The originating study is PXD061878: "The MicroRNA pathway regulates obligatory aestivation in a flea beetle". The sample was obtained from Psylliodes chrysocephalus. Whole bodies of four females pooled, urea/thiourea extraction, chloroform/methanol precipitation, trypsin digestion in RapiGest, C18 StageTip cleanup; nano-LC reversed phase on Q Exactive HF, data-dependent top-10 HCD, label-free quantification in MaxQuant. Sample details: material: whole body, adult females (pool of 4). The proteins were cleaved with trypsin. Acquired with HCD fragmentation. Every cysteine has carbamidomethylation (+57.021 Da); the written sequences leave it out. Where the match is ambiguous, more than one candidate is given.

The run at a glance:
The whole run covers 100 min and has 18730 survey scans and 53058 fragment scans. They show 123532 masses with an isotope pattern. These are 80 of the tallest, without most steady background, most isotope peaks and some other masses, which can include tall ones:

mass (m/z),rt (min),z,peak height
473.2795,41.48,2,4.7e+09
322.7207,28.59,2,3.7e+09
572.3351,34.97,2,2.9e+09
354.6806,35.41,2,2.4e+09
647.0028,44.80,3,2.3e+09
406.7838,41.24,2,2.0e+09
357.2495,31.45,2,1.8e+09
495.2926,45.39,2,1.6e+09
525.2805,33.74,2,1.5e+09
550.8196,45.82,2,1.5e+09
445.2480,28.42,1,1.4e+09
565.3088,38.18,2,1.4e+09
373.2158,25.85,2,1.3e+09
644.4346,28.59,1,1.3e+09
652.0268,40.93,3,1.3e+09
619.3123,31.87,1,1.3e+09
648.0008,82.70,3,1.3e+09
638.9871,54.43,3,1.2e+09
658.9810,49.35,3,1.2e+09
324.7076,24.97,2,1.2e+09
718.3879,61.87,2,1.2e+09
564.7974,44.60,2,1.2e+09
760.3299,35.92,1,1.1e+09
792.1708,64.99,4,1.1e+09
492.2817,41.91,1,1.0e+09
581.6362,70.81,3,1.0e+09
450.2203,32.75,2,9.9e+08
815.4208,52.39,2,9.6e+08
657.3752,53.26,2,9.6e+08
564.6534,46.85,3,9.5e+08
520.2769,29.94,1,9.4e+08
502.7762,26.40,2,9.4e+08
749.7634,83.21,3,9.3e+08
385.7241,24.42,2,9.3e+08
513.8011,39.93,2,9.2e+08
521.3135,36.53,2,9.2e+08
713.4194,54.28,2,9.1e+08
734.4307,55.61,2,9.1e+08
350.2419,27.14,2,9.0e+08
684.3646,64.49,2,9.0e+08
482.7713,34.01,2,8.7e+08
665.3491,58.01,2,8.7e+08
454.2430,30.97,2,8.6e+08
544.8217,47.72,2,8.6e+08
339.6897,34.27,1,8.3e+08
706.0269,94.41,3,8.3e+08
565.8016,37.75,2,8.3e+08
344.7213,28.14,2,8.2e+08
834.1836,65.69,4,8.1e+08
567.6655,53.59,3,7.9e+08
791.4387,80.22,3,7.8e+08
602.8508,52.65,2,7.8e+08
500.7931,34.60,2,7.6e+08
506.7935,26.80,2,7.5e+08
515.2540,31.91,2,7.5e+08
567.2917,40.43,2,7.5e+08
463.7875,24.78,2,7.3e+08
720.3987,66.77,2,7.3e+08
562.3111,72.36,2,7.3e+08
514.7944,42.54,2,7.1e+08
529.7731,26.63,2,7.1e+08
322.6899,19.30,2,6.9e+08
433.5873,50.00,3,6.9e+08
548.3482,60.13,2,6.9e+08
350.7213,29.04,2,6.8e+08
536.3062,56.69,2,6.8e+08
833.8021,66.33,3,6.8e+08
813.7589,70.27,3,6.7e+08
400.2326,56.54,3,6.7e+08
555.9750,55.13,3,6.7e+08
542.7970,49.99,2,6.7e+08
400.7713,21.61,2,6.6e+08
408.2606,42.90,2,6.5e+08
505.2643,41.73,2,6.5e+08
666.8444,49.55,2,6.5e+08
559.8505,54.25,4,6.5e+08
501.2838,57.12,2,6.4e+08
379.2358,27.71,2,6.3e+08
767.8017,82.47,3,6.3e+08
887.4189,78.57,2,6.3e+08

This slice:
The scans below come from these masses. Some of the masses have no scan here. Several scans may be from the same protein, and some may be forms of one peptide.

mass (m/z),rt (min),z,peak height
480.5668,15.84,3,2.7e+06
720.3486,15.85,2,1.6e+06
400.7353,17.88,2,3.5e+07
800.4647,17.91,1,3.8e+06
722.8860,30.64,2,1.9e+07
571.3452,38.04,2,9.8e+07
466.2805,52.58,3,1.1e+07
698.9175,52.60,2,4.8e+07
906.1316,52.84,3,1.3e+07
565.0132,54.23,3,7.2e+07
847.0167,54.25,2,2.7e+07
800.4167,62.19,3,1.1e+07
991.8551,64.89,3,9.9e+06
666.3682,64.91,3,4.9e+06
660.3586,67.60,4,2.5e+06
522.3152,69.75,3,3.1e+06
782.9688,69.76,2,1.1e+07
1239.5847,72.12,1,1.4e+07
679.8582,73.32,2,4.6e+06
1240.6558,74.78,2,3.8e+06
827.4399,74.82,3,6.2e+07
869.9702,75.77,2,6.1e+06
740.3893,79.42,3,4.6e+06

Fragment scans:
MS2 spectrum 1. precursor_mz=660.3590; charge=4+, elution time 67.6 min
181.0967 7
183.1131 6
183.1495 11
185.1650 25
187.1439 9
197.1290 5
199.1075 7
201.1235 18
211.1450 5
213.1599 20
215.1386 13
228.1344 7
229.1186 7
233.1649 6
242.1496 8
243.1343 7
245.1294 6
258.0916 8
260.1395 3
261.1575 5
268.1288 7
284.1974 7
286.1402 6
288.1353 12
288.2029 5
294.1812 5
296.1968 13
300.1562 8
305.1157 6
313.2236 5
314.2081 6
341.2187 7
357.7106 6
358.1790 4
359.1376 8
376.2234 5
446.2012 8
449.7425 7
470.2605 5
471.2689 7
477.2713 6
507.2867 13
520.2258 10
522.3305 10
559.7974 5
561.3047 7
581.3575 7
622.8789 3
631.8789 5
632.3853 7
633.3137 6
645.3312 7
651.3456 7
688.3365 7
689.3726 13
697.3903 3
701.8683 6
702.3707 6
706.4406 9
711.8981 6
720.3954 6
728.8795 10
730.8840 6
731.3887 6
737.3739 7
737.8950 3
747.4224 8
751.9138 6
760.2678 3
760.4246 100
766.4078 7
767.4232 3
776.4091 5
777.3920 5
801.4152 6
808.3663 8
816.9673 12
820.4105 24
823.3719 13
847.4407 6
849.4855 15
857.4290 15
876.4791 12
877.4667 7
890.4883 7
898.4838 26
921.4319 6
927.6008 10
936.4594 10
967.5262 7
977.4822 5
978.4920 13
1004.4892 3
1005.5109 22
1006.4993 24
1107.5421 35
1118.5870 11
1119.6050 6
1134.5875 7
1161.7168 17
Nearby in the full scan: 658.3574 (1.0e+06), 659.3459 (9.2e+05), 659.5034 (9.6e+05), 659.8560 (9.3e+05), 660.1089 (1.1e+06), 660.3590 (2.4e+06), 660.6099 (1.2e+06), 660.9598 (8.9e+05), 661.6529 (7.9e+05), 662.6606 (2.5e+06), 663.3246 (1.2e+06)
First choice: VAIGELNCFLPCTPHGVIELIKR isolated at M+2, probability 98%
Protein: C-1-tetrahydrofolate synthase, cytoplasmic (PSYICH_LOCUS15104, A0A9P0GLG2)
Peak identities: 242.15 is internal-AIG | 284.20 is b3 | 300.16 is internal-IGE | 313.22 is a4 | 341.22 is b4 | 359.14 is internal-PCT | 470.26 is b5 | 507.29 is y13^3 | 581.36 is y10^2 | 622.88 is y11-H2O^2 | 631.88 is y11^2 | 632.39 is y11^2 M+1 | 697.39 is b7 | 711.90 is y12^2 | 751.91 is y13-NH3^2 | 760.42 is y13^2 | 816.97 is y14^2 | 927.60 is y8 | 1004.49 is b9 | 1161.72 is y10

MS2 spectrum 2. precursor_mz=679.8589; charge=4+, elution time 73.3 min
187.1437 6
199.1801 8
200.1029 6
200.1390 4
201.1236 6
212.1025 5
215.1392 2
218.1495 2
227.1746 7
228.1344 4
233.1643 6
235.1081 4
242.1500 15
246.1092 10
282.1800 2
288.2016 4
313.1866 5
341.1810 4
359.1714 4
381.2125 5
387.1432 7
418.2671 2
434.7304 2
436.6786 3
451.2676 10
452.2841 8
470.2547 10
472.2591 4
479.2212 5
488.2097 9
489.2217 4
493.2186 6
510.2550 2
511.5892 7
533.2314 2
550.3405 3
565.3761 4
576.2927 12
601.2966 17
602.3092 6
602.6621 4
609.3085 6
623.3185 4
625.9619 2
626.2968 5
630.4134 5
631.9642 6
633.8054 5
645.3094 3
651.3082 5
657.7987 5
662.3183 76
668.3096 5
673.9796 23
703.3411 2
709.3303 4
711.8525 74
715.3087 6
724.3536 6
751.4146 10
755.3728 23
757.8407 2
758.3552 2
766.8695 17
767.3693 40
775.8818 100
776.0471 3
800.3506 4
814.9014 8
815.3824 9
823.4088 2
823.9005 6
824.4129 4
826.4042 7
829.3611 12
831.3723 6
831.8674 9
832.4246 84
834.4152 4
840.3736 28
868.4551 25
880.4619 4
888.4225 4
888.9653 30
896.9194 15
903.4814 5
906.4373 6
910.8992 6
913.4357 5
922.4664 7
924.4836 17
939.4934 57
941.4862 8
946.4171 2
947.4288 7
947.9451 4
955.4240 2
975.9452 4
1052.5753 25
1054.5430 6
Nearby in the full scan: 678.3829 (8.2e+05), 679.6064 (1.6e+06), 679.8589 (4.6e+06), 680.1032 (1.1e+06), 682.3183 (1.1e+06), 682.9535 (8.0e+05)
First choice: LPNFEPGLAILQVGDREDSNVYIR isolated at M+1, probability 98%
Protein: C-1-tetrahydrofolate synthase, cytoplasmic (PSYICH_LOCUS15104, A0A9P0GLG2)
Peak identities: 199.18 is internal-IL-CO | 200.14 is internal-QV-CO | 212.10 is internal-PN | 227.17 is internal-IL | 228.13 is internal-QV | 242.15 is internal-LQ | 288.20 is y2 | 359.17 is internal-PNF | 451.27 is y3 | 452.28 is internal-PGLAI | 472.26 is b4 | 488.21 is internal-REDS | 550.34 is y4 | 576.29 is y9^2 | 601.30 is b5 | 633.81 is y10^2 | 662.32 is y11^2 | 703.34 is y12-NH3^2 | 711.85 is y12^2 | 751.41 is y6 | 755.37 is b7 | 766.87 is y13-H2O^2 | 767.37 is y13-NH3^2 | 775.88 is y13^2 | 823.41 is y14-H2O^2 | 823.90 is y14-NH3^2 | 832.42 is y14^2 | 868.46 is b8 | 880.46 is y15-NH3^2 | 888.97 is y15^2 | 922.47 is b9-NH3 | 924.48 is y16^2 | 939.49 is b9 | 1052.58 is b10

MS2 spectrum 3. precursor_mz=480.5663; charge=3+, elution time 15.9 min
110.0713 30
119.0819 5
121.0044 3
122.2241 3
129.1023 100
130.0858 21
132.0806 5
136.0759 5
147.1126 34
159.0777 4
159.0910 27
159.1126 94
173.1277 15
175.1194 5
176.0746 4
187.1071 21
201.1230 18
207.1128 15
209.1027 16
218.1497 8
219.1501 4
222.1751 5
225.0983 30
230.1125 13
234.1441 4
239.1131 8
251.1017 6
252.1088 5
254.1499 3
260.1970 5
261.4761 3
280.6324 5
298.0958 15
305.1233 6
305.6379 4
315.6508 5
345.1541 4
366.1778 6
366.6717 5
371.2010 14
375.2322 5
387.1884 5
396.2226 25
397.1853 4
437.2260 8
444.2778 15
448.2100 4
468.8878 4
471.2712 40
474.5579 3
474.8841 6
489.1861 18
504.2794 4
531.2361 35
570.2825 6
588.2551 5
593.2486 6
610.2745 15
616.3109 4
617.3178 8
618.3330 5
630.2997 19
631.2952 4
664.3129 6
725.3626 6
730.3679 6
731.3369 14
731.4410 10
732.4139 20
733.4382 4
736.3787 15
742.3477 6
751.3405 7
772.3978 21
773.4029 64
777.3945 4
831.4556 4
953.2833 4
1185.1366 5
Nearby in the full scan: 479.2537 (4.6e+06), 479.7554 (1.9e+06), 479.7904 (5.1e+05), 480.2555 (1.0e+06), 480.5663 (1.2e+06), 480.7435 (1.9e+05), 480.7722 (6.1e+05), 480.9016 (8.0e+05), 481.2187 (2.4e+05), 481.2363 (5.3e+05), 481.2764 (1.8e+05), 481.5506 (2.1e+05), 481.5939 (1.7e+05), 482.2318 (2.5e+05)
First choice: WNHATVTVCHSK, probability 99%
Protein: C-1-tetrahydrofolate synthase, cytoplasmic (PSYICH_LOCUS15104, A0A9P0GLG2)
Peak identities: 110.07 is H immonium | 129.10 is y1-H2O | 130.09 is y1-NH3 | 147.11 is y1 | 159.09 is W immonium | 234.14 is y2 | 305.64 is b5^2 | 315.65 is y5^2 | 366.18 is y6^2 | 371.20 is y3 | 397.19 is b7-NH3^2 | 474.56 is p-H2O^3 | 474.88 is p-NH3^3 | 531.24 is y4 | 570.28 is y10^2 | 593.25 is b5-NH3 | 610.27 is b5 | 630.30 is y5 | 731.34 is y6

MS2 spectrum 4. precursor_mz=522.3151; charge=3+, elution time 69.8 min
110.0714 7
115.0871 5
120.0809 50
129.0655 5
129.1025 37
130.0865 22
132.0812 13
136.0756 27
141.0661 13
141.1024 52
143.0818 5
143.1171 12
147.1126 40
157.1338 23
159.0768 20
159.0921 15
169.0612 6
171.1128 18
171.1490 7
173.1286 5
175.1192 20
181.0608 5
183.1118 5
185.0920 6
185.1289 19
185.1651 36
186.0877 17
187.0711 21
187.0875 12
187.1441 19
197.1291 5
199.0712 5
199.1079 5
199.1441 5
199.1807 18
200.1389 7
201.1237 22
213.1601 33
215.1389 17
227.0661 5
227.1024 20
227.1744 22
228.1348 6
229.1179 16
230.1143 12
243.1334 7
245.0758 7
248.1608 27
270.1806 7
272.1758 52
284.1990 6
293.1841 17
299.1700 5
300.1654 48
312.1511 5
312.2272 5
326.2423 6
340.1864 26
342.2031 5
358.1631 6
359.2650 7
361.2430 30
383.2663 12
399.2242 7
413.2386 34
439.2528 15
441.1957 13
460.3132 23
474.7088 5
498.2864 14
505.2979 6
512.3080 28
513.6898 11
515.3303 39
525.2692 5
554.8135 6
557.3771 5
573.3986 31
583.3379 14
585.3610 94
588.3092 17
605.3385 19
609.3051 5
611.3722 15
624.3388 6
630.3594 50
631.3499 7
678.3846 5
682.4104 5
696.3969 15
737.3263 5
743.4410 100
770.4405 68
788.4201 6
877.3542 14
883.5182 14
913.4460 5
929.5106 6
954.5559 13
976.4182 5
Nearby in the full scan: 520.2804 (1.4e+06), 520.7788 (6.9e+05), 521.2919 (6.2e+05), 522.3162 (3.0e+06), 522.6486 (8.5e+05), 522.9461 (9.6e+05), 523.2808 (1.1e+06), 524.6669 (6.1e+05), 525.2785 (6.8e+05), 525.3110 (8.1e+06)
First choice: ADILVVAIGQPELVK, probability 99%
Protein: C-1-tetrahydrofolate synthase, cytoplasmic (PSYICH_LOCUS15104, A0A9P0GLG2)
Peak identities: 129.10 is y1-H2O | 130.09 is y1-NH3 | 147.11 is y1 | 159.08 is a2 | 169.06 is b2-H2O | 187.07 is b2 | 270.18 is internal-VVA | 284.20 is internal-VAI | 293.18 is y5^2 | 299.17 is internal-IGQ | 312.23 is internal-LVV | 326.24 is internal-ILV | 340.19 is internal-PEL | 342.20 is internal-DIL | 359.27 is y3 | 383.27 is internal-LVVA | 413.24 is b4 | 439.25 is internal-PELV | 512.31 is b5 | 585.36 is y5 | 611.37 is b6 | 682.41 is b7 | 696.40 is y6-NH3 | 770.44 is y7 | 883.52 is y8 | 954.56 is y9

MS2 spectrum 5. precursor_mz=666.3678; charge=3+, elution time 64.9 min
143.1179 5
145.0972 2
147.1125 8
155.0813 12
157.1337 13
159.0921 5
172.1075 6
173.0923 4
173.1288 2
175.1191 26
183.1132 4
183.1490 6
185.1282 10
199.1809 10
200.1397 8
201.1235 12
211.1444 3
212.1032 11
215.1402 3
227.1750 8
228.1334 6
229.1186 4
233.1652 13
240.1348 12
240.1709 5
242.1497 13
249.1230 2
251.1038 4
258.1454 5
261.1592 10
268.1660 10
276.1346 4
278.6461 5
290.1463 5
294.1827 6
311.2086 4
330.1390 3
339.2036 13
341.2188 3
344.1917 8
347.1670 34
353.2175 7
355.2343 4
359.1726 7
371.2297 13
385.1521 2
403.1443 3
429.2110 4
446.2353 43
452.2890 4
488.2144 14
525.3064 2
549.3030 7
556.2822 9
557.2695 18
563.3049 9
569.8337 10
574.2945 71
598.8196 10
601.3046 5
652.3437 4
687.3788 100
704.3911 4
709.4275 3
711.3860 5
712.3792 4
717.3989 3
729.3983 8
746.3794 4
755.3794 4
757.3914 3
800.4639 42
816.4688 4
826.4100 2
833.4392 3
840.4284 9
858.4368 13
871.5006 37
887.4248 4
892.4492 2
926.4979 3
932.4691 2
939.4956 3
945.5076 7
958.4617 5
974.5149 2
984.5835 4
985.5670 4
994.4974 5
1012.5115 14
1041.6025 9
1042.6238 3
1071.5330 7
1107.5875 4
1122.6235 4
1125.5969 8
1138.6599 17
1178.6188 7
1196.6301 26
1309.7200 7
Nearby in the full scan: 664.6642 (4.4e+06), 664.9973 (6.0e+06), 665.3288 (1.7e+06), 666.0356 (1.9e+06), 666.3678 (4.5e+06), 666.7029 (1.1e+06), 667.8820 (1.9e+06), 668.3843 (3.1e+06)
First choice: EKLPNFEPGLAILQVGDR isolated at M+1, probability 99%
Protein: C-1-tetrahydrofolate synthase, cytoplasmic (PSYICH_LOCUS15104, A0A9P0GLG2)
Peak identities: 155.08 is internal-PG | 157.13 is internal-LA-CO | 175.12 is y1 | 183.15 is internal-LP-CO | 185.13 is internal-LA | 199.18 is internal-IL-CO | 200.14 is internal-QV-CO | 211.14 is internal-LP | 212.10 is internal-PN | 227.18 is internal-IL | 228.13 is internal-QV | 240.13 is b2-H2O | 242.15 is internal-LQ | 258.15 is b2 | 268.17 is internal-PGL | 278.65 is y5-H2O^2 | 290.15 is y2 | 330.14 is y3-NH3 | 339.20 is internal-PGLA | 341.22 is internal-LQV | 344.19 is y6^2 | 347.17 is y3 | 353.22 is b3-H2O | 355.23 is internal-ILQ | 359.17 is internal-PNF | 371.23 is b3 | 429.21 is y4-NH3 | 446.24 is y4 | 452.29 is internal-PGLAI | 488.21 is internal-PNFE | 556.28 is y5-H2O | 557.27 is y5-NH3 | 563.30 is b10^2 | 569.83 is y11^2 | 574.29 is y5 | 598.82 is b11^2 | 687.38 is y6 | 711.39 is b6-H2O | 729.40 is b6 | 800.46 is y7 | 816.47 is b15-H2O^2 | 840.43 is b7-H2O | 858.44 is b7 | 871.50 is y8 | 984.58 is y9 | 994.50 is b9-H2O | 1012.51 is b9 | 1041.60 is y10 | 1107.59 is b10-H2O | 1125.60 is b10 | 1138.66 is y11 | 1178.62 is b11-H2O | 1196.63 is b11 | 1309.72 is b12

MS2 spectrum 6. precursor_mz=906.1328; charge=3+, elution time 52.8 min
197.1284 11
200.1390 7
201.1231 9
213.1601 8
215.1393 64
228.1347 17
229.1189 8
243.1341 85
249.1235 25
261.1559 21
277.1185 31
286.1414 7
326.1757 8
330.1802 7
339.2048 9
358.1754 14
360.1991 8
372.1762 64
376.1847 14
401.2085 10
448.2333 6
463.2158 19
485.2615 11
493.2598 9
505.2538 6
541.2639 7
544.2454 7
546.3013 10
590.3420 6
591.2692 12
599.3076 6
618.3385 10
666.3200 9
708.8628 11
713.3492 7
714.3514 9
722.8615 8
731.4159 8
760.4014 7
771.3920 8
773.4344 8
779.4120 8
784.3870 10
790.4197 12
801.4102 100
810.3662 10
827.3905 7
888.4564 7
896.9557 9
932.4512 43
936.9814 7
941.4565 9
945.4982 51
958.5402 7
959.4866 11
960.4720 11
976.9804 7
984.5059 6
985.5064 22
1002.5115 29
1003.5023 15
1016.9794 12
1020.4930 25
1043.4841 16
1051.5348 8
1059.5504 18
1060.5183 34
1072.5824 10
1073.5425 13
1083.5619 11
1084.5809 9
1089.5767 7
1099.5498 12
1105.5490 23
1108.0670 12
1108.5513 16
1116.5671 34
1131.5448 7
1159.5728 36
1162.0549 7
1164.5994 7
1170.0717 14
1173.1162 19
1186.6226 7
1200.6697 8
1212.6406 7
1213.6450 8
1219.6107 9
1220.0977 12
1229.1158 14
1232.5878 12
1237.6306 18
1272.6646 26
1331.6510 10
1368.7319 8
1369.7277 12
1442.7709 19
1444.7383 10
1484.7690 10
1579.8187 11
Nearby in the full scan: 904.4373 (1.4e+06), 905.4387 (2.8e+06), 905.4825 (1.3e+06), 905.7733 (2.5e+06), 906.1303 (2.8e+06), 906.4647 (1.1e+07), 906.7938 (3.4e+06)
First choice: LEELNNNPNVHGIIVQMPLQSDNK, probability 99%
Protein: C-1-tetrahydrofolate synthase, cytoplasmic (PSYICH_LOCUS15104, A0A9P0GLG2)
Peak identities: 200.14 is internal-LN-CO | 213.16 is internal-IV | 215.14 is a2 | 228.13 is internal-LN | 243.13 is b2 | 261.16 is y2 | 339.20 is internal-PLQ | 358.18 is y3-H2O | 372.18 is b3 | 376.18 is y3 | 401.21 is y7^2 | 448.23 is internal-PNVH | 463.22 is y4 | 485.26 is b4 | 505.25 is internal-PNVHG | 541.26 is internal-PLQSD | 591.27 is y5 | 599.31 is b5 | 618.34 is internal-PNVHGI | 666.32 is b12^2 | 713.35 is b6 | 714.35 is b13-NH3^2 | 722.86 is b13^2 | 779.41 is b14^2 | 784.39 is y7-NH3 | 790.42 is y14^2 | 801.41 is y7 | 810.37 is b7-NH3 | 827.39 is b7 | 888.46 is y16-NH3^2 | 932.45 is y8 | 936.98 is y17-NH3^2 | 945.50 is y17^2 | 1002.51 is y18^2 | 1020.49 is b9-H2O | 1043.48 is y9-NH3 | 1059.55 is y19^2 | 1060.52 is y9 | 1108.07 is y20-NH3^2 | 1116.57 is y20^2 | 1159.57 is y10 | 1164.60 is y21-NH3^2 | 1173.12 is y21^2 | 1219.61 is b22-H2O^2 | 1220.10 is b22-NH3^2 | 1229.12 is y22-NH3^2 | 1237.63 is y22^2 | 1272.66 is y11 | 1331.65 is b12 | 1368.73 is y12-NH3 | 1369.73 is y12-NH3 M+1 | 1442.77 is y13 | 1444.74 is b13 | 1579.82 is y14

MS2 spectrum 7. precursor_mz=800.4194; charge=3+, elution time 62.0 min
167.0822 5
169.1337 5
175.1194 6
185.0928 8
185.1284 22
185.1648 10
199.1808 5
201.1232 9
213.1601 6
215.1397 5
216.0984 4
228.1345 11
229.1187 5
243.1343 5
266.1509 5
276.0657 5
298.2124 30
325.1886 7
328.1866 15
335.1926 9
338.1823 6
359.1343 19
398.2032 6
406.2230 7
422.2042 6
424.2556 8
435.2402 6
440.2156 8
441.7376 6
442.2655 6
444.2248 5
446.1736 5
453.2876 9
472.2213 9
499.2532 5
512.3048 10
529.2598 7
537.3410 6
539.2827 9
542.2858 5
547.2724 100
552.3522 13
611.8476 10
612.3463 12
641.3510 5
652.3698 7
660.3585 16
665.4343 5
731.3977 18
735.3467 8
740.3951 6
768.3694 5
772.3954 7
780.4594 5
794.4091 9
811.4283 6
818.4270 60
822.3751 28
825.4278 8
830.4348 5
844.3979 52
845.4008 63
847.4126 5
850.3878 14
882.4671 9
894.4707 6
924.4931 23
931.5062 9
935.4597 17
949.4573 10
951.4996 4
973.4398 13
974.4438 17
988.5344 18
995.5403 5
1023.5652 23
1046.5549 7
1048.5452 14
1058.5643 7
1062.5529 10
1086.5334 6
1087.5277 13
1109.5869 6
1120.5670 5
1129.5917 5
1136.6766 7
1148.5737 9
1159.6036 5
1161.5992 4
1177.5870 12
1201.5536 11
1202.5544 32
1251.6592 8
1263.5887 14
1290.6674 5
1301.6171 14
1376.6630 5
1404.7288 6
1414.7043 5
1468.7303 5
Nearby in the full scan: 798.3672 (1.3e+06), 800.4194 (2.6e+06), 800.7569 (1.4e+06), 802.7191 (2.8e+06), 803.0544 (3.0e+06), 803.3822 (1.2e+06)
First choice: GDWIKPGAVVIDCGISAIPDSTK, probability 90%
Protein: C-1-tetrahydrofolate synthase, cytoplasmic (PSYICH_LOCUS15104, A0A9P0GLG2)
Peak identities: 228.13 is internal-GAV | 325.19 is internal-PGAV | 328.19 is internal-VID | 335.19 is y3 | 359.13 is b3 | 424.26 is internal-PGAVV | 444.22 is a4 | 446.17 is internal-IDCG | 472.22 is b4 | 529.26 is y5-H2O | 537.34 is internal-PGAVVI | 547.27 is y5 | 660.36 is y6 | 731.40 is y7 | 794.41 is p-H2O^3 | 818.43 is y8 | 825.43 is b8 | 924.49 is b9 | 931.51 is y9 | 988.53 is y10 | 1023.57 is b10 | 1148.57 is y11 | 1263.59 is y12 | 1376.66 is y13 | 1468.73 is b14

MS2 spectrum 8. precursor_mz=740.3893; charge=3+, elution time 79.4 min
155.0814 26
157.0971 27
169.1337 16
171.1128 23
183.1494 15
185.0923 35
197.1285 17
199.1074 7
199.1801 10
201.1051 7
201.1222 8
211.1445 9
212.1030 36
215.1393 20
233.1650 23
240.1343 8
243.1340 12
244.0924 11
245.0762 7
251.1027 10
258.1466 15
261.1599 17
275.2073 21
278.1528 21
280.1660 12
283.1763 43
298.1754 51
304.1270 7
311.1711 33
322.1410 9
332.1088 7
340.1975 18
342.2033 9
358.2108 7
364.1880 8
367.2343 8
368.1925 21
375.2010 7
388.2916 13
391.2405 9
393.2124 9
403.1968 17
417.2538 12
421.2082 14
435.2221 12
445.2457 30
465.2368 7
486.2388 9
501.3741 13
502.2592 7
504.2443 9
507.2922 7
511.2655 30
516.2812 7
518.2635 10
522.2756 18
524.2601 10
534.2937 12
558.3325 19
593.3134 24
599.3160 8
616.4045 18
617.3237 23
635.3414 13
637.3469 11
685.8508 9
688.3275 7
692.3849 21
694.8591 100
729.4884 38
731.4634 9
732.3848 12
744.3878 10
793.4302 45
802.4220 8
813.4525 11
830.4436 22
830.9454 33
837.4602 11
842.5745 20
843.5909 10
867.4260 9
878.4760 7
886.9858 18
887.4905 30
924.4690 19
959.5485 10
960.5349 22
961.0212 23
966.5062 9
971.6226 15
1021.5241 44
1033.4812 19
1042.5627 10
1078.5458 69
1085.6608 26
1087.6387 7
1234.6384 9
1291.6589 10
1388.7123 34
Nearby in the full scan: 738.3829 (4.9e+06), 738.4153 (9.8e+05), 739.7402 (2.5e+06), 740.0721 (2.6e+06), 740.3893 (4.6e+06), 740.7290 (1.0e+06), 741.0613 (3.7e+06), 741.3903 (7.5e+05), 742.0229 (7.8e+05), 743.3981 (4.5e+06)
First choice: VASYITPVPGGVGPMTVAMLMK, probability 90%
Protein: C-1-tetrahydrofolate synthase, cytoplasmic (PSYICH_LOCUS15104, A0A9P0GLG2)
Peak identities: 171.11 is b2 | 212.10 is internal-PGG | 240.13 is b3-H2O | 258.15 is b3 | 278.15 is y2 | 304.13 is internal-ASY-H2O | 311.17 is internal-VPGG | 322.14 is internal-ASY | 364.19 is internal-SYI | 368.19 is internal-PGGVG | 391.24 is y3 | 393.21 is a4 | 403.20 is b4-H2O | 421.21 is b4 | 435.22 is internal-ASYI | 465.24 is internal-SYIT | 502.26 is y9-H2O^2 | 507.29 is internal-PVPGGV | 511.27 is y9^2 | 516.28 is b5-H2O | 522.28 is y4 | 534.29 is b5 | 593.31 is y5 | 617.32 is b6-H2O | 635.34 is b6 | 685.85 is y14-H2O^2 | 692.38 is y6 | 694.86 is y14^2 | 732.38 is b7 | 744.39 is y15^2 | 793.43 is y7 | 813.45 is b8-H2O | 924.47 is y8 | 1021.52 is y9 | 1042.56 is b11 | 1078.55 is y10 | 1234.64 is y12 | 1291.66 is y13 | 1388.71 is y14
Likely interfering peptide: SPIFLGSTDDVNEILDIIKK, charge 3, m/z 739.74; its peaks: 185.09 is b2 | 275.21 is y2 | 298.18 is b3 | 388.29 is y3 | 445.25 is b4 | 501.37 is y4 | 558.33 is b5 | 616.40 is y5 | 729.49 is y6 | 842.57 is y7 | 1033.48 is b10 | 1085.66 is y9

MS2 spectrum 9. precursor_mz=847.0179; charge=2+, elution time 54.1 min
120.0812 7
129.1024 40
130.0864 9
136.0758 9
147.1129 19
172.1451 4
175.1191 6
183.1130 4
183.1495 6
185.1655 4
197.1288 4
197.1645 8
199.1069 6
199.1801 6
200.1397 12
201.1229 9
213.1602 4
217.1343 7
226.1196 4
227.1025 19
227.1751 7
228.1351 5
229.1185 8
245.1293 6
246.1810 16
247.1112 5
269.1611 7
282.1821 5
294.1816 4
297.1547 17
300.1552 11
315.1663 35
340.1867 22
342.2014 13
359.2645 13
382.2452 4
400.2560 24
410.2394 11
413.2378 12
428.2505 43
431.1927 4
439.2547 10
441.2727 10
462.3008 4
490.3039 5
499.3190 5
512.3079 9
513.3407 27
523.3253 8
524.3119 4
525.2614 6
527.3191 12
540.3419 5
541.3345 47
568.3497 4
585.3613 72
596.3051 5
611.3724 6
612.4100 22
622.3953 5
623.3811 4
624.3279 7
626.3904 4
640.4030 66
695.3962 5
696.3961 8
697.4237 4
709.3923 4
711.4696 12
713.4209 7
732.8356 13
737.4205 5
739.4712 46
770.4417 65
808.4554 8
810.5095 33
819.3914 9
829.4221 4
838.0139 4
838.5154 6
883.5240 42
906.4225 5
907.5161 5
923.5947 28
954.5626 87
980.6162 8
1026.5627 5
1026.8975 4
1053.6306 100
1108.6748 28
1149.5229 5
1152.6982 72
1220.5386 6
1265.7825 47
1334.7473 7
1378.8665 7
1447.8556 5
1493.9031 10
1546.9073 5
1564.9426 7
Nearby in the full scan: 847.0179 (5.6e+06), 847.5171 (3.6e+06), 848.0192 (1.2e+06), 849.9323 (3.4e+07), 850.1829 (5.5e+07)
Compared with scan 4, the neutral mass is about 128.10 Da heavier. The peaks in common include scan 4's y1, y3, y5, y7, y8 and y9. Shifted by that mass: scan 4's b2 to 315.17 (b3 here), b4 to 541.33 (b5 here), b5 to 640.40 (b6 here), b6 to 739.47 (b7 here), b7 to 810.51 (b8 here).
First choice: KADILVVAIGQPELVK, probability 99%
Protein: C-1-tetrahydrofolate synthase, cytoplasmic (PSYICH_LOCUS15104, A0A9P0GLG2)
Peak identities: 129.10 is y1-H2O | 130.09 is y1-NH3 | 147.11 is y1 | 172.15 is a2 | 183.11 is b2-NH3 | 185.17 is internal-LV-CO | 199.11 is internal-PE-CO | 199.18 is internal-IL-CO | 200.14 is b2 | 201.12 is internal-DI-CO | 213.16 is internal-LV | 226.12 is internal-QP | 227.10 is internal-PE | 227.18 is internal-IL | 229.12 is internal-DI | 246.18 is y2 | 297.15 is b3-H2O | 300.16 is internal-ADI | 315.17 is b3 | 340.19 is internal-PEL | 342.20 is internal-DIL | 359.26 is y3 | 400.26 is a4 | 410.24 is b4-H2O | 413.24 is internal-ADIL | 428.25 is b4 | 439.25 is internal-PELV | 441.27 is internal-DILV | 462.30 is b9^2 | 513.34 is a5 | 523.33 is b5-H2O | 524.31 is b5-NH3 | 527.32 is y10^2 | 541.33 is b5 | 585.36 is y5 | 612.41 is a6 | 622.40 is b6-H2O | 623.38 is b6-NH3 | 640.40 is b6 | 696.40 is y6-NH3 | 713.42 is y6 | 739.47 is b7 | 770.44 is y7 | 810.51 is b8 | 838.01 is p-H2O^2 | 838.52 is p-H2O^2 M+1 | 883.52 is y8 | 923.59 is b9 | 954.56 is y9 | 980.62 is b10 | 1053.63 is y10 | 1108.67 is b11 | 1152.70 is y11 | 1265.78 is y12 | 1378.87 is y13 | 1447.86 is b14 | 1493.90 is y14 | 1546.91 is b15 | 1564.94 is y15

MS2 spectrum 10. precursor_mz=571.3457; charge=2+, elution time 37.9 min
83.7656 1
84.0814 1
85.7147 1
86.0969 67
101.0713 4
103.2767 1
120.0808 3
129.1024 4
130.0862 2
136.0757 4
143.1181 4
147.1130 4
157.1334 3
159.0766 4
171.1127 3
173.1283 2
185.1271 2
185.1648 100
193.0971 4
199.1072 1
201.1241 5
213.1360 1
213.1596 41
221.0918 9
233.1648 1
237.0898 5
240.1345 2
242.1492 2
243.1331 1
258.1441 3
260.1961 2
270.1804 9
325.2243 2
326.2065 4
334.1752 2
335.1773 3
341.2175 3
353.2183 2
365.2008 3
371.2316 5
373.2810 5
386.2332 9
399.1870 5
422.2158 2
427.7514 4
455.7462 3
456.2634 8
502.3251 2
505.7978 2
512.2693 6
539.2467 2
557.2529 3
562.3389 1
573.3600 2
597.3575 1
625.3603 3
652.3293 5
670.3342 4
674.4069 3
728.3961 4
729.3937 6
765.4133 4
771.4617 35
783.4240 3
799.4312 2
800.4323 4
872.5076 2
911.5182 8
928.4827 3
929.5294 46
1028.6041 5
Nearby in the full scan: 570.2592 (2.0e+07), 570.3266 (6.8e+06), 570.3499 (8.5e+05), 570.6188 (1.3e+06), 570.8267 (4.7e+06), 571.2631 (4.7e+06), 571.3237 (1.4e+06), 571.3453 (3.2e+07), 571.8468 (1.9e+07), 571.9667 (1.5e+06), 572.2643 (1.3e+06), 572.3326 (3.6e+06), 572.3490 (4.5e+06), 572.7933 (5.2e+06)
First choice: IVGTPTAELLK, probability 99%
Protein: C-1-tetrahydrofolate synthase, cytoplasmic (PSYICH_LOCUS15104, A0A9P0GLG2)
Peak identities: 84.08 is K-NH3 immonium | 86.10 is L/I immonium | 129.10 is y1-H2O | 130.09 is y1-NH3 | 147.11 is y1 | 159.08 is internal-GT | 171.11 is internal-TP-CO | 185.16 is a2 | 199.11 is internal-TP | 213.16 is b2 | 240.13 is internal-VGT-H2O | 243.13 is internal-EL | 258.14 is internal-VGT | 260.20 is y2 | 270.18 is b3 | 353.22 is b4-H2O | 371.23 is b4 | 373.28 is y3 | 386.23 is y7^2 | 399.19 is internal-PTAE | 427.75 is y8-H2O^2 | 456.26 is y9-H2O^2 | 502.33 is y4 | 505.80 is y10-H2O^2 | 512.27 is internal-PTAEL | 562.34 is p-H2O^2 | 573.36 is y5 | 674.41 is y6 | 771.46 is y7 | 872.51 is y8 | 911.52 is y9-H2O | 929.53 is y9 | 1028.60 is y10

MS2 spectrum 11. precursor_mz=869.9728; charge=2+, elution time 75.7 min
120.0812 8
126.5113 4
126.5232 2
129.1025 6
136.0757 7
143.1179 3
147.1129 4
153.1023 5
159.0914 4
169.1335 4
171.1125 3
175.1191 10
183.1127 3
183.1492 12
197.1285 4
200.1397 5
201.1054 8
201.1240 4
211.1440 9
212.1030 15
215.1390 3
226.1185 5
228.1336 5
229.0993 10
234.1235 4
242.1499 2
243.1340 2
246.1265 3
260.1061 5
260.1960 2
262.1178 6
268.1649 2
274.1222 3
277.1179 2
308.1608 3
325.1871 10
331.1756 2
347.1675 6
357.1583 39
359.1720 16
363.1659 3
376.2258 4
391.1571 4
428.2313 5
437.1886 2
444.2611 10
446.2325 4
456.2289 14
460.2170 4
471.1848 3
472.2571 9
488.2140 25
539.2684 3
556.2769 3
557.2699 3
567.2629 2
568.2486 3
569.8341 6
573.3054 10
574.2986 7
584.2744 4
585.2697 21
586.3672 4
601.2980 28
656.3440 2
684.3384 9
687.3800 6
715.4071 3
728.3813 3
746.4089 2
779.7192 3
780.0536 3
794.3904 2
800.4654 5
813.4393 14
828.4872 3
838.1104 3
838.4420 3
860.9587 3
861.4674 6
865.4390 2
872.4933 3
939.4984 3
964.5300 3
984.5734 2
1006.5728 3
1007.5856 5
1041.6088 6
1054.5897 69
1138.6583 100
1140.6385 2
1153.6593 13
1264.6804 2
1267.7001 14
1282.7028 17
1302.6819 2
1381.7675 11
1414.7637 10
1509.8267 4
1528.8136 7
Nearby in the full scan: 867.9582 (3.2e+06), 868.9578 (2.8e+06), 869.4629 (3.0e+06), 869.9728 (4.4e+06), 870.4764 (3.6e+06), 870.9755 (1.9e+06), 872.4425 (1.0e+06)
First choice: LPNFEPGLAILQVGDR, probability 90%
Protein: C-1-tetrahydrofolate synthase, cytoplasmic (PSYICH_LOCUS15104, A0A9P0GLG2)
Peak identities: 120.08 is F immonium | 175.12 is y1 | 183.15 is a2 | 211.14 is b2 | 242.15 is internal-GLA | 268.16 is internal-PGL | 308.16 is b3-NH3 | 325.19 is b3 | 347.17 is y3 | 359.17 is internal-PNF | 428.23 is y4-H2O | 444.26 is a4 | 446.23 is y4 | 472.26 is b4 | 488.21 is internal-PNFE | 557.27 is y5-NH3 | 569.83 is y11^2 | 573.31 is a5 | 574.30 is y5 | 584.27 is b5-NH3 | 585.27 is internal-PNFEP | 601.30 is b5 | 687.38 is y6 | 800.47 is y7 | 813.44 is y15^2 | 861.47 is p-NH3^2 | 939.50 is b9 | 984.57 is y9 | 1041.61 is y10 | 1138.66 is y11 | 1267.70 is y12 | 1414.76 is y13 | 1528.81 is y14

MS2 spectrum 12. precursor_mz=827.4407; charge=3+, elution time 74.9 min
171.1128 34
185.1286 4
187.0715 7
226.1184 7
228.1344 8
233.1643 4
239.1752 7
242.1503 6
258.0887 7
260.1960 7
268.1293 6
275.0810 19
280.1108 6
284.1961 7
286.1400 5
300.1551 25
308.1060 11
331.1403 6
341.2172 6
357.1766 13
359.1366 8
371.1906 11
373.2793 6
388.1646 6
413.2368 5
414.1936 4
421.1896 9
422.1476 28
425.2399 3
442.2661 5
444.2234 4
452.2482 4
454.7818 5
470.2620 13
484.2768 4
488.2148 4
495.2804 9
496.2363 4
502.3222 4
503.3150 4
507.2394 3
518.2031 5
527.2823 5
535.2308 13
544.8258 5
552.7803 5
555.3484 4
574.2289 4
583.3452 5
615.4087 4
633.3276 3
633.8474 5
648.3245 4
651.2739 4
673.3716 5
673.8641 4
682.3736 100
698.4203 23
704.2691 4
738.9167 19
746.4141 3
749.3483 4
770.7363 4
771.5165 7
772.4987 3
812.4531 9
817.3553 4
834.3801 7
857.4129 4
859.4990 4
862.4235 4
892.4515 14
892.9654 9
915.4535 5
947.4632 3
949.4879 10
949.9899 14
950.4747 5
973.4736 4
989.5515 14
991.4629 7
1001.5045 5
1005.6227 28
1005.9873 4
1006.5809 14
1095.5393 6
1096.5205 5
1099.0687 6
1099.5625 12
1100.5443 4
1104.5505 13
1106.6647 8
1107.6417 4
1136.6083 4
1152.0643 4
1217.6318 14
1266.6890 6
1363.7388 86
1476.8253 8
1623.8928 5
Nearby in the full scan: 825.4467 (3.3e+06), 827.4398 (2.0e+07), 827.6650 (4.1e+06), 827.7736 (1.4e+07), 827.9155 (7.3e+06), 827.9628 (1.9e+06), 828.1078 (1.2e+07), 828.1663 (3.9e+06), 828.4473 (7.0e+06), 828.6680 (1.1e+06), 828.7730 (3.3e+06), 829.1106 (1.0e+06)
First choice: VAIGELNCFLPCTPHGVIELIK, probability 99%
Protein: C-1-tetrahydrofolate synthase, cytoplasmic (PSYICH_LOCUS15104, A0A9P0GLG2)
Peak identities: 171.11 is b2 | 185.13 is internal-AI | 187.07 is internal-GE | 228.13 is internal-LN | 242.15 is internal-AIG | 258.09 is internal-PC | 260.20 is y2 | 275.08 is internal-NC | 280.11 is internal-CF-CO | 284.20 is b3 | 300.16 is internal-IGE | 308.11 is internal-CF | 341.22 is b4 | 357.18 is internal-ELN | 359.14 is internal-PCT | 371.19 is internal-AIGE | 373.28 is y3 | 388.16 is internal-LNC | 413.24 is internal-IGEL | 421.19 is internal-CFL | 422.15 is internal-NCF | 442.27 is a5 | 452.25 is b5-H2O | 454.78 is y8^2 | 470.26 is b5 | 502.32 is y4 | 503.32 is y9^2 | 535.23 is internal-LNCF | 544.83 is y10-H2O^2 | 555.35 is a6 | 583.35 is b6 | 615.41 is y5 | 633.85 is y11^2 | 673.37 is y12-H2O^2 | 673.86 is y12-NH3^2 | 682.37 is y12^2 | 738.92 is y13^2 | 770.74 is y20^3 | 812.45 is y14^2 | 857.41 is b8 | 949.49 is y16^2 | 949.99 is y16^2 M+1 | 1005.62 is y9 | 1099.07 is y19^2 | 1099.56 is b10-H2O | 1100.54 is b10-NH3 | 1106.66 is y10 | 1266.69 is y11 | 1363.74 is y12 | 1476.83 is y13 | 1623.89 is y14

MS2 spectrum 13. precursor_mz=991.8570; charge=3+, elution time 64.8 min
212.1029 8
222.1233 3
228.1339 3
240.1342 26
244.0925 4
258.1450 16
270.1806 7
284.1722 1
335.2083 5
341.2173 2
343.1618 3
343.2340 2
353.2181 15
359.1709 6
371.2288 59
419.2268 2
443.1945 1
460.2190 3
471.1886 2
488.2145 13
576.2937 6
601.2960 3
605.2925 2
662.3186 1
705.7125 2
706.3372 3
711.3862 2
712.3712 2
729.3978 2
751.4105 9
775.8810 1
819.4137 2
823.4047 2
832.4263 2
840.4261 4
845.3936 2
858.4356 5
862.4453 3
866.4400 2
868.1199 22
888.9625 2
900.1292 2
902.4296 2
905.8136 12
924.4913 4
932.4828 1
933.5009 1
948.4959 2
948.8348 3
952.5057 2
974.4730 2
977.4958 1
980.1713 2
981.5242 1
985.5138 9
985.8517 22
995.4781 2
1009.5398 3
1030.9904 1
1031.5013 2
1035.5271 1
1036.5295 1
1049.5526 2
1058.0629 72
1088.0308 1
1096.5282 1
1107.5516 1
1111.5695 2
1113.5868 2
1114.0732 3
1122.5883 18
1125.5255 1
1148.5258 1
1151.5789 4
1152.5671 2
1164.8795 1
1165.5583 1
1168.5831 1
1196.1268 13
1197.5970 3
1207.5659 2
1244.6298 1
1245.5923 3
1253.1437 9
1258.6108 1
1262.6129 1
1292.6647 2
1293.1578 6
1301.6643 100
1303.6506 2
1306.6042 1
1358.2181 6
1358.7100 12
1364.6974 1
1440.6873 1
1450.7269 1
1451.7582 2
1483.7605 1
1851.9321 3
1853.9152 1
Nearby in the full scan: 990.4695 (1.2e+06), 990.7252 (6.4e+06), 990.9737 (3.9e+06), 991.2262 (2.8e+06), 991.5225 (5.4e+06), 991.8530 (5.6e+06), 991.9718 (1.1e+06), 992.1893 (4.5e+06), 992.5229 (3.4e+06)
First choice: EKLPNFEPGLAILQVGDREDSNVYIR isolated at M+1, probability 99%
Protein: C-1-tetrahydrofolate synthase, cytoplasmic (PSYICH_LOCUS15104, A0A9P0GLG2)
Peak identities: 212.10 is internal-PN | 228.13 is internal-QV | 240.13 is b2-H2O | 258.15 is b2 | 341.22 is internal-LQV | 343.23 is a3 | 353.22 is b3-H2O | 359.17 is internal-PNF | 371.23 is b3 | 488.21 is internal-PNFE | 576.29 is y9^2 | 662.32 is y11^2 | 711.39 is b6-H2O | 712.37 is b6-NH3 | 729.40 is b6 | 751.41 is y6 | 775.88 is y13^2 | 832.43 is y14^2 | 840.43 is b7-H2O | 858.44 is b7 | 866.44 is y7 | 868.12 is y23^3 | 888.96 is y15^2 | 905.81 is y24^3 | 924.49 is y16^2 | 985.51 is p-H2O^3 | 985.85 is p-NH3^3 | 995.48 is y8 | 1009.54 is y18^2 | 1049.55 is y19-NH3^2 | 1058.06 is y19^2 | 1111.57 is b20^2 | 1113.59 is y20-H2O^2 | 1114.07 is y20-NH3^2 | 1122.59 is y20^2 | 1151.58 is y9 | 1196.13 is y21^2 | 1244.63 is y22-NH3^2 | 1253.14 is y22^2 | 1293.16 is y23-NH3^2 | 1301.66 is y23^2 | 1306.60 is y11-NH3 | 1358.22 is y24^2 | 1358.71 is y24^2 M+1

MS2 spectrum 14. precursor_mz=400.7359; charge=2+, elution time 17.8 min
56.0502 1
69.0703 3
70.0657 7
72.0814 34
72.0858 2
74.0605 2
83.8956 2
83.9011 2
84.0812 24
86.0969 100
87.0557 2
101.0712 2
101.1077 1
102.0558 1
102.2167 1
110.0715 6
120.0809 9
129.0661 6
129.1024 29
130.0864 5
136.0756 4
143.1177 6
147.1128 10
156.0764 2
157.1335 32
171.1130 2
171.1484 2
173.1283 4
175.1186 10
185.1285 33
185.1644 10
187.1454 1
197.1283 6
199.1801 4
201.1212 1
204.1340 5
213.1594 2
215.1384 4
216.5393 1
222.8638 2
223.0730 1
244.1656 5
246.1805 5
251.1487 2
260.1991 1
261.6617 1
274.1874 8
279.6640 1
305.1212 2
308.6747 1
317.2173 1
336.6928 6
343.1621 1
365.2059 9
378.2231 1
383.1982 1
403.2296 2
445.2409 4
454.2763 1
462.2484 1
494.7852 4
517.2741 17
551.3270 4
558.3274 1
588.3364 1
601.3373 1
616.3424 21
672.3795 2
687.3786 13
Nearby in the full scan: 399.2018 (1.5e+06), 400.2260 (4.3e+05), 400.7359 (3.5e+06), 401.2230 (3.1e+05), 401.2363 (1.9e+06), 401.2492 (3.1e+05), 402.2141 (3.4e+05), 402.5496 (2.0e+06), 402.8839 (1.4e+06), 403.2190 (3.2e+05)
First choice: IAVNEVR, probability 99%
Protein: C-1-tetrahydrofolate synthase, cytoplasmic (PSYICH_LOCUS15104, A0A9P0GLG2)
Peak identities: 72.08 is V immonium | 86.10 is L/I immonium | 87.06 is N immonium | 102.06 is E immonium | 143.12 is internal-AV-CO | 157.13 is a2 | 171.11 is internal-AV | 175.12 is y1 | 185.13 is b2 | 274.19 is y2 | 308.67 is y5^2 | 343.16 is internal-VNE | 403.23 is y3 | 517.27 is y4 | 616.34 is y5 | 687.38 is y6

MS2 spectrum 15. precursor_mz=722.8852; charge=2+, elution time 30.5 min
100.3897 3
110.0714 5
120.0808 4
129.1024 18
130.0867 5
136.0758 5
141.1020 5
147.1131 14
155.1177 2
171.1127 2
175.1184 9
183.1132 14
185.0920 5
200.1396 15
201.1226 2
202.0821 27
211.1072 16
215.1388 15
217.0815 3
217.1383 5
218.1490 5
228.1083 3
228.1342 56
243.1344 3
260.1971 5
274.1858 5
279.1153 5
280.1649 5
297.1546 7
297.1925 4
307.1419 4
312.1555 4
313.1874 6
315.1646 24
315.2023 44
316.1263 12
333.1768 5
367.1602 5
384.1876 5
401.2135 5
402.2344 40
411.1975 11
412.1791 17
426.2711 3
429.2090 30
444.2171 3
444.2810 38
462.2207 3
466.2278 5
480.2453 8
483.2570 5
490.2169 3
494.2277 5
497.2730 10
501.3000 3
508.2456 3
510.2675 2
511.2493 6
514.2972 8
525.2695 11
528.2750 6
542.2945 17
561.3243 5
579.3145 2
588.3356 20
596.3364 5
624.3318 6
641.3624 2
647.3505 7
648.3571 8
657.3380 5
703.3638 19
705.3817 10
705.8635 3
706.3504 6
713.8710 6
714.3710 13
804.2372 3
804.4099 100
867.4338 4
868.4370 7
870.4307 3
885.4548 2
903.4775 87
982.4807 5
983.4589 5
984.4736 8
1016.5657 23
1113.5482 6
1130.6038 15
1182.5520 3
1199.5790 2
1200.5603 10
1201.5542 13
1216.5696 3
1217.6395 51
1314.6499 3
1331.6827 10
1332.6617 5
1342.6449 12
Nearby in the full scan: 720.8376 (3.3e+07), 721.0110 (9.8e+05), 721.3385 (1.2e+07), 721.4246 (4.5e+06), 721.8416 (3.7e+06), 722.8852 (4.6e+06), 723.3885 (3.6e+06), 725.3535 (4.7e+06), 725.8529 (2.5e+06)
First choice: INSNLVTDSVSPAK, probability 99%
Protein: C-1-tetrahydrofolate synthase, cytoplasmic (PSYICH_LOCUS15104, A0A9P0GLG2)
Peak identities: 129.10 is y1-H2O | 130.09 is y1-NH3 | 147.11 is y1 | 185.09 is internal-SP | 200.14 is a2 | 201.12 is y2-NH3 | 202.08 is internal-NS | 211.11 is b2-NH3 | 217.08 is internal-TD | 218.15 is y2 | 228.13 is b2 | 297.15 is b3-H2O | 297.19 is y3-H2O | 315.16 is b3 | 315.20 is y3 | 316.13 is internal-NSN | 401.21 is a4 | 402.23 is y4 | 411.20 is b4-H2O | 412.18 is b4-NH3 | 429.21 is b4 | 501.30 is y5 | 514.30 is a5 | 525.27 is b5-NH3 | 542.29 is b5 | 588.34 is y6 | 624.33 is b6-NH3 | 641.36 is b6 | 657.34 is y13-H2O^2 | 703.36 is y7 | 714.37 is p-NH3^2 | 804.41 is y8 | 903.48 is y9 | 1016.57 is y10 | 1113.55 is b11-NH3 | 1130.60 is y11 | 1217.64 is y12 | 1314.65 is y13-NH3 | 1331.68 is y13

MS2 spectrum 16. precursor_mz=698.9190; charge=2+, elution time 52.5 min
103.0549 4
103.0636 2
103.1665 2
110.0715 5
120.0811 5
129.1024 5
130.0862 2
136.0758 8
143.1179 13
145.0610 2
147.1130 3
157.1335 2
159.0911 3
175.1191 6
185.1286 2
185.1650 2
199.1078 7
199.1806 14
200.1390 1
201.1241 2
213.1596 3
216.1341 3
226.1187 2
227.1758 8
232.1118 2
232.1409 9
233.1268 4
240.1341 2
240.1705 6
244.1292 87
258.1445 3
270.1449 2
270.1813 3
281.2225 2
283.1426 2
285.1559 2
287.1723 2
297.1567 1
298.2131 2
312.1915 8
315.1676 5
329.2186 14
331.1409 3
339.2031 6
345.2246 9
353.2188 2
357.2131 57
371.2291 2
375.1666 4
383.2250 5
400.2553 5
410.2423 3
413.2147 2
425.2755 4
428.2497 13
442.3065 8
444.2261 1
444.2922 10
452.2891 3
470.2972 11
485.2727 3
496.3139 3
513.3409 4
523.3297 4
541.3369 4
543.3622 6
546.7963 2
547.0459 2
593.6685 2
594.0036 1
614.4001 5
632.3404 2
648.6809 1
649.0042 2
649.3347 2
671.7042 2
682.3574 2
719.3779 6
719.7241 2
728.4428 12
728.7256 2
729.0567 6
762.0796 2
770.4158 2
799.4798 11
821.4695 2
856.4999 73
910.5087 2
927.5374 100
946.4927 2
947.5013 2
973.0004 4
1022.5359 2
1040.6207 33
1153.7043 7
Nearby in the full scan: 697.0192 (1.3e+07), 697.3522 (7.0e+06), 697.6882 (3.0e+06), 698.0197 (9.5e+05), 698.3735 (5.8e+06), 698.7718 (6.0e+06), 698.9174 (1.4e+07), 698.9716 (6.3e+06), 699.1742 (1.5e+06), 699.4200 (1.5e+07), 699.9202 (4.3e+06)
First choice: SGVLIAGANAVVLGR, probability 99%
Protein: C-1-tetrahydrofolate synthase, cytoplasmic (PSYICH_LOCUS15104, A0A9P0GLG2)
Peak identities: 145.06 is b2 | 157.13 is internal-IA-CO | 175.12 is y1 | 185.13 is internal-IA | 185.17 is internal-VL-CO | 199.18 is internal-LI-CO | 213.16 is internal-VL | 216.13 is a3 | 226.12 is b3-H2O | 227.18 is internal-LI | 232.14 is y2 | 244.13 is b3 | 270.18 is internal-GVL | 285.16 is internal-NAV | 298.21 is internal-LIA | 329.22 is a4 | 339.20 is b4-H2O | 345.22 is y3 | 357.21 is b4 | 444.29 is y4 | 452.29 is b5-H2O | 470.30 is b5 | 513.34 is a6 | 523.33 is b6-H2O | 541.34 is b6 | 543.36 is y5 | 614.40 is y6 | 728.44 is y7 | 799.48 is y8 | 856.50 is y9 | 910.51 is y10-NH3 | 927.54 is y10 | 1040.62 is y11 | 1153.70 is y12

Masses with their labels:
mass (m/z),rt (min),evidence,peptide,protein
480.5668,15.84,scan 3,WNHATVTVCHSK,"C-1-tetrahydrofolate synthase, cytoplasmic (A0A9P0GLG2)"
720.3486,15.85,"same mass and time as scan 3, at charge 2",WNHATVTVCHSK,"C-1-tetrahydrofolate synthase, cytoplasmic (A0A9P0GLG2)"
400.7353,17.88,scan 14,IAVNEVR,"C-1-tetrahydrofolate synthase, cytoplasmic (A0A9P0GLG2)"
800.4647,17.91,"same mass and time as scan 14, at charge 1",IAVNEVR,"C-1-tetrahydrofolate synthase, cytoplasmic (A0A9P0GLG2)"
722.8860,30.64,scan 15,INSNLVTDSVSPAK,"C-1-tetrahydrofolate synthase, cytoplasmic (A0A9P0GLG2)"
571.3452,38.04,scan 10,IVGTPTAELLK,"C-1-tetrahydrofolate synthase, cytoplasmic (A0A9P0GLG2)"
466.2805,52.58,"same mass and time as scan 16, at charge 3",SGVLIAGANAVVLGR,"C-1-tetrahydrofolate synthase, cytoplasmic (A0A9P0GLG2)"
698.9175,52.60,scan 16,SGVLIAGANAVVLGR,"C-1-tetrahydrofolate synthase, cytoplasmic (A0A9P0GLG2)"
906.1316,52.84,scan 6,LEELNNNPNVHGIIVQMPLQSDNK,"C-1-tetrahydrofolate synthase, cytoplasmic (A0A9P0GLG2)"
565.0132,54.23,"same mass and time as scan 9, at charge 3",KADILVVAIGQPELVK,"C-1-tetrahydrofolate synthase, cytoplasmic (A0A9P0GLG2)"
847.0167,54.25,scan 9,KADILVVAIGQPELVK,"C-1-tetrahydrofolate synthase, cytoplasmic (A0A9P0GLG2)"
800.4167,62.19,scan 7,GDWIKPGAVVIDCGISAIPDSTK,"C-1-tetrahydrofolate synthase, cytoplasmic (A0A9P0GLG2)"
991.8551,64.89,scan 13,EKLPNFEPGLAILQVGDREDSNVYIR isolated at M+1,"C-1-tetrahydrofolate synthase, cytoplasmic (A0A9P0GLG2)"
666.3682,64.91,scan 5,EKLPNFEPGLAILQVGDR isolated at M+1,"C-1-tetrahydrofolate synthase, cytoplasmic (A0A9P0GLG2)"
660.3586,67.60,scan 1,VAIGELNCFLPCTPHGVIELIKR isolated at M+2,"C-1-tetrahydrofolate synthase, cytoplasmic (A0A9P0GLG2)"
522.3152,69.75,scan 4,ADILVVAIGQPELVK,"C-1-tetrahydrofolate synthase, cytoplasmic (A0A9P0GLG2)"
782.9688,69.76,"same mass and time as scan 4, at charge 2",ADILVVAIGQPELVK,"C-1-tetrahydrofolate synthase, cytoplasmic (A0A9P0GLG2)"
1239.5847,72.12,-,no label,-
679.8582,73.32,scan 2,LPNFEPGLAILQVGDREDSNVYIR isolated at M+1,"C-1-tetrahydrofolate synthase, cytoplasmic (A0A9P0GLG2)"
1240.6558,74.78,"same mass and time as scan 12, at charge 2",VAIGELNCFLPCTPHGVIELIK,"C-1-tetrahydrofolate synthase, cytoplasmic (A0A9P0GLG2)"
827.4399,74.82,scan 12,VAIGELNCFLPCTPHGVIELIK,"C-1-tetrahydrofolate synthase, cytoplasmic (A0A9P0GLG2)"
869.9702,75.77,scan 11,LPNFEPGLAILQVGDR,"C-1-tetrahydrofolate synthase, cytoplasmic (A0A9P0GLG2)"
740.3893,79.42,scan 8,VASYITPVPGGVGPMTVAMLMK,"C-1-tetrahydrofolate synthase, cytoplasmic (A0A9P0GLG2)"

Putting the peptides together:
- Scans 1, 2, 3, 4, 5, 6, 7, 8, 9, 10, 11, 12, 13, 14, 15 and 16: 16 peptides of C-1-tetrahydrofolate synthase, cytoplasmic (PSYICH_LOCUS15104, A0A9P0GLG2). These scans cover residues 53-85, 116-153, 166-203, 206-228, 238-276 and 294-315 of its 965 residues.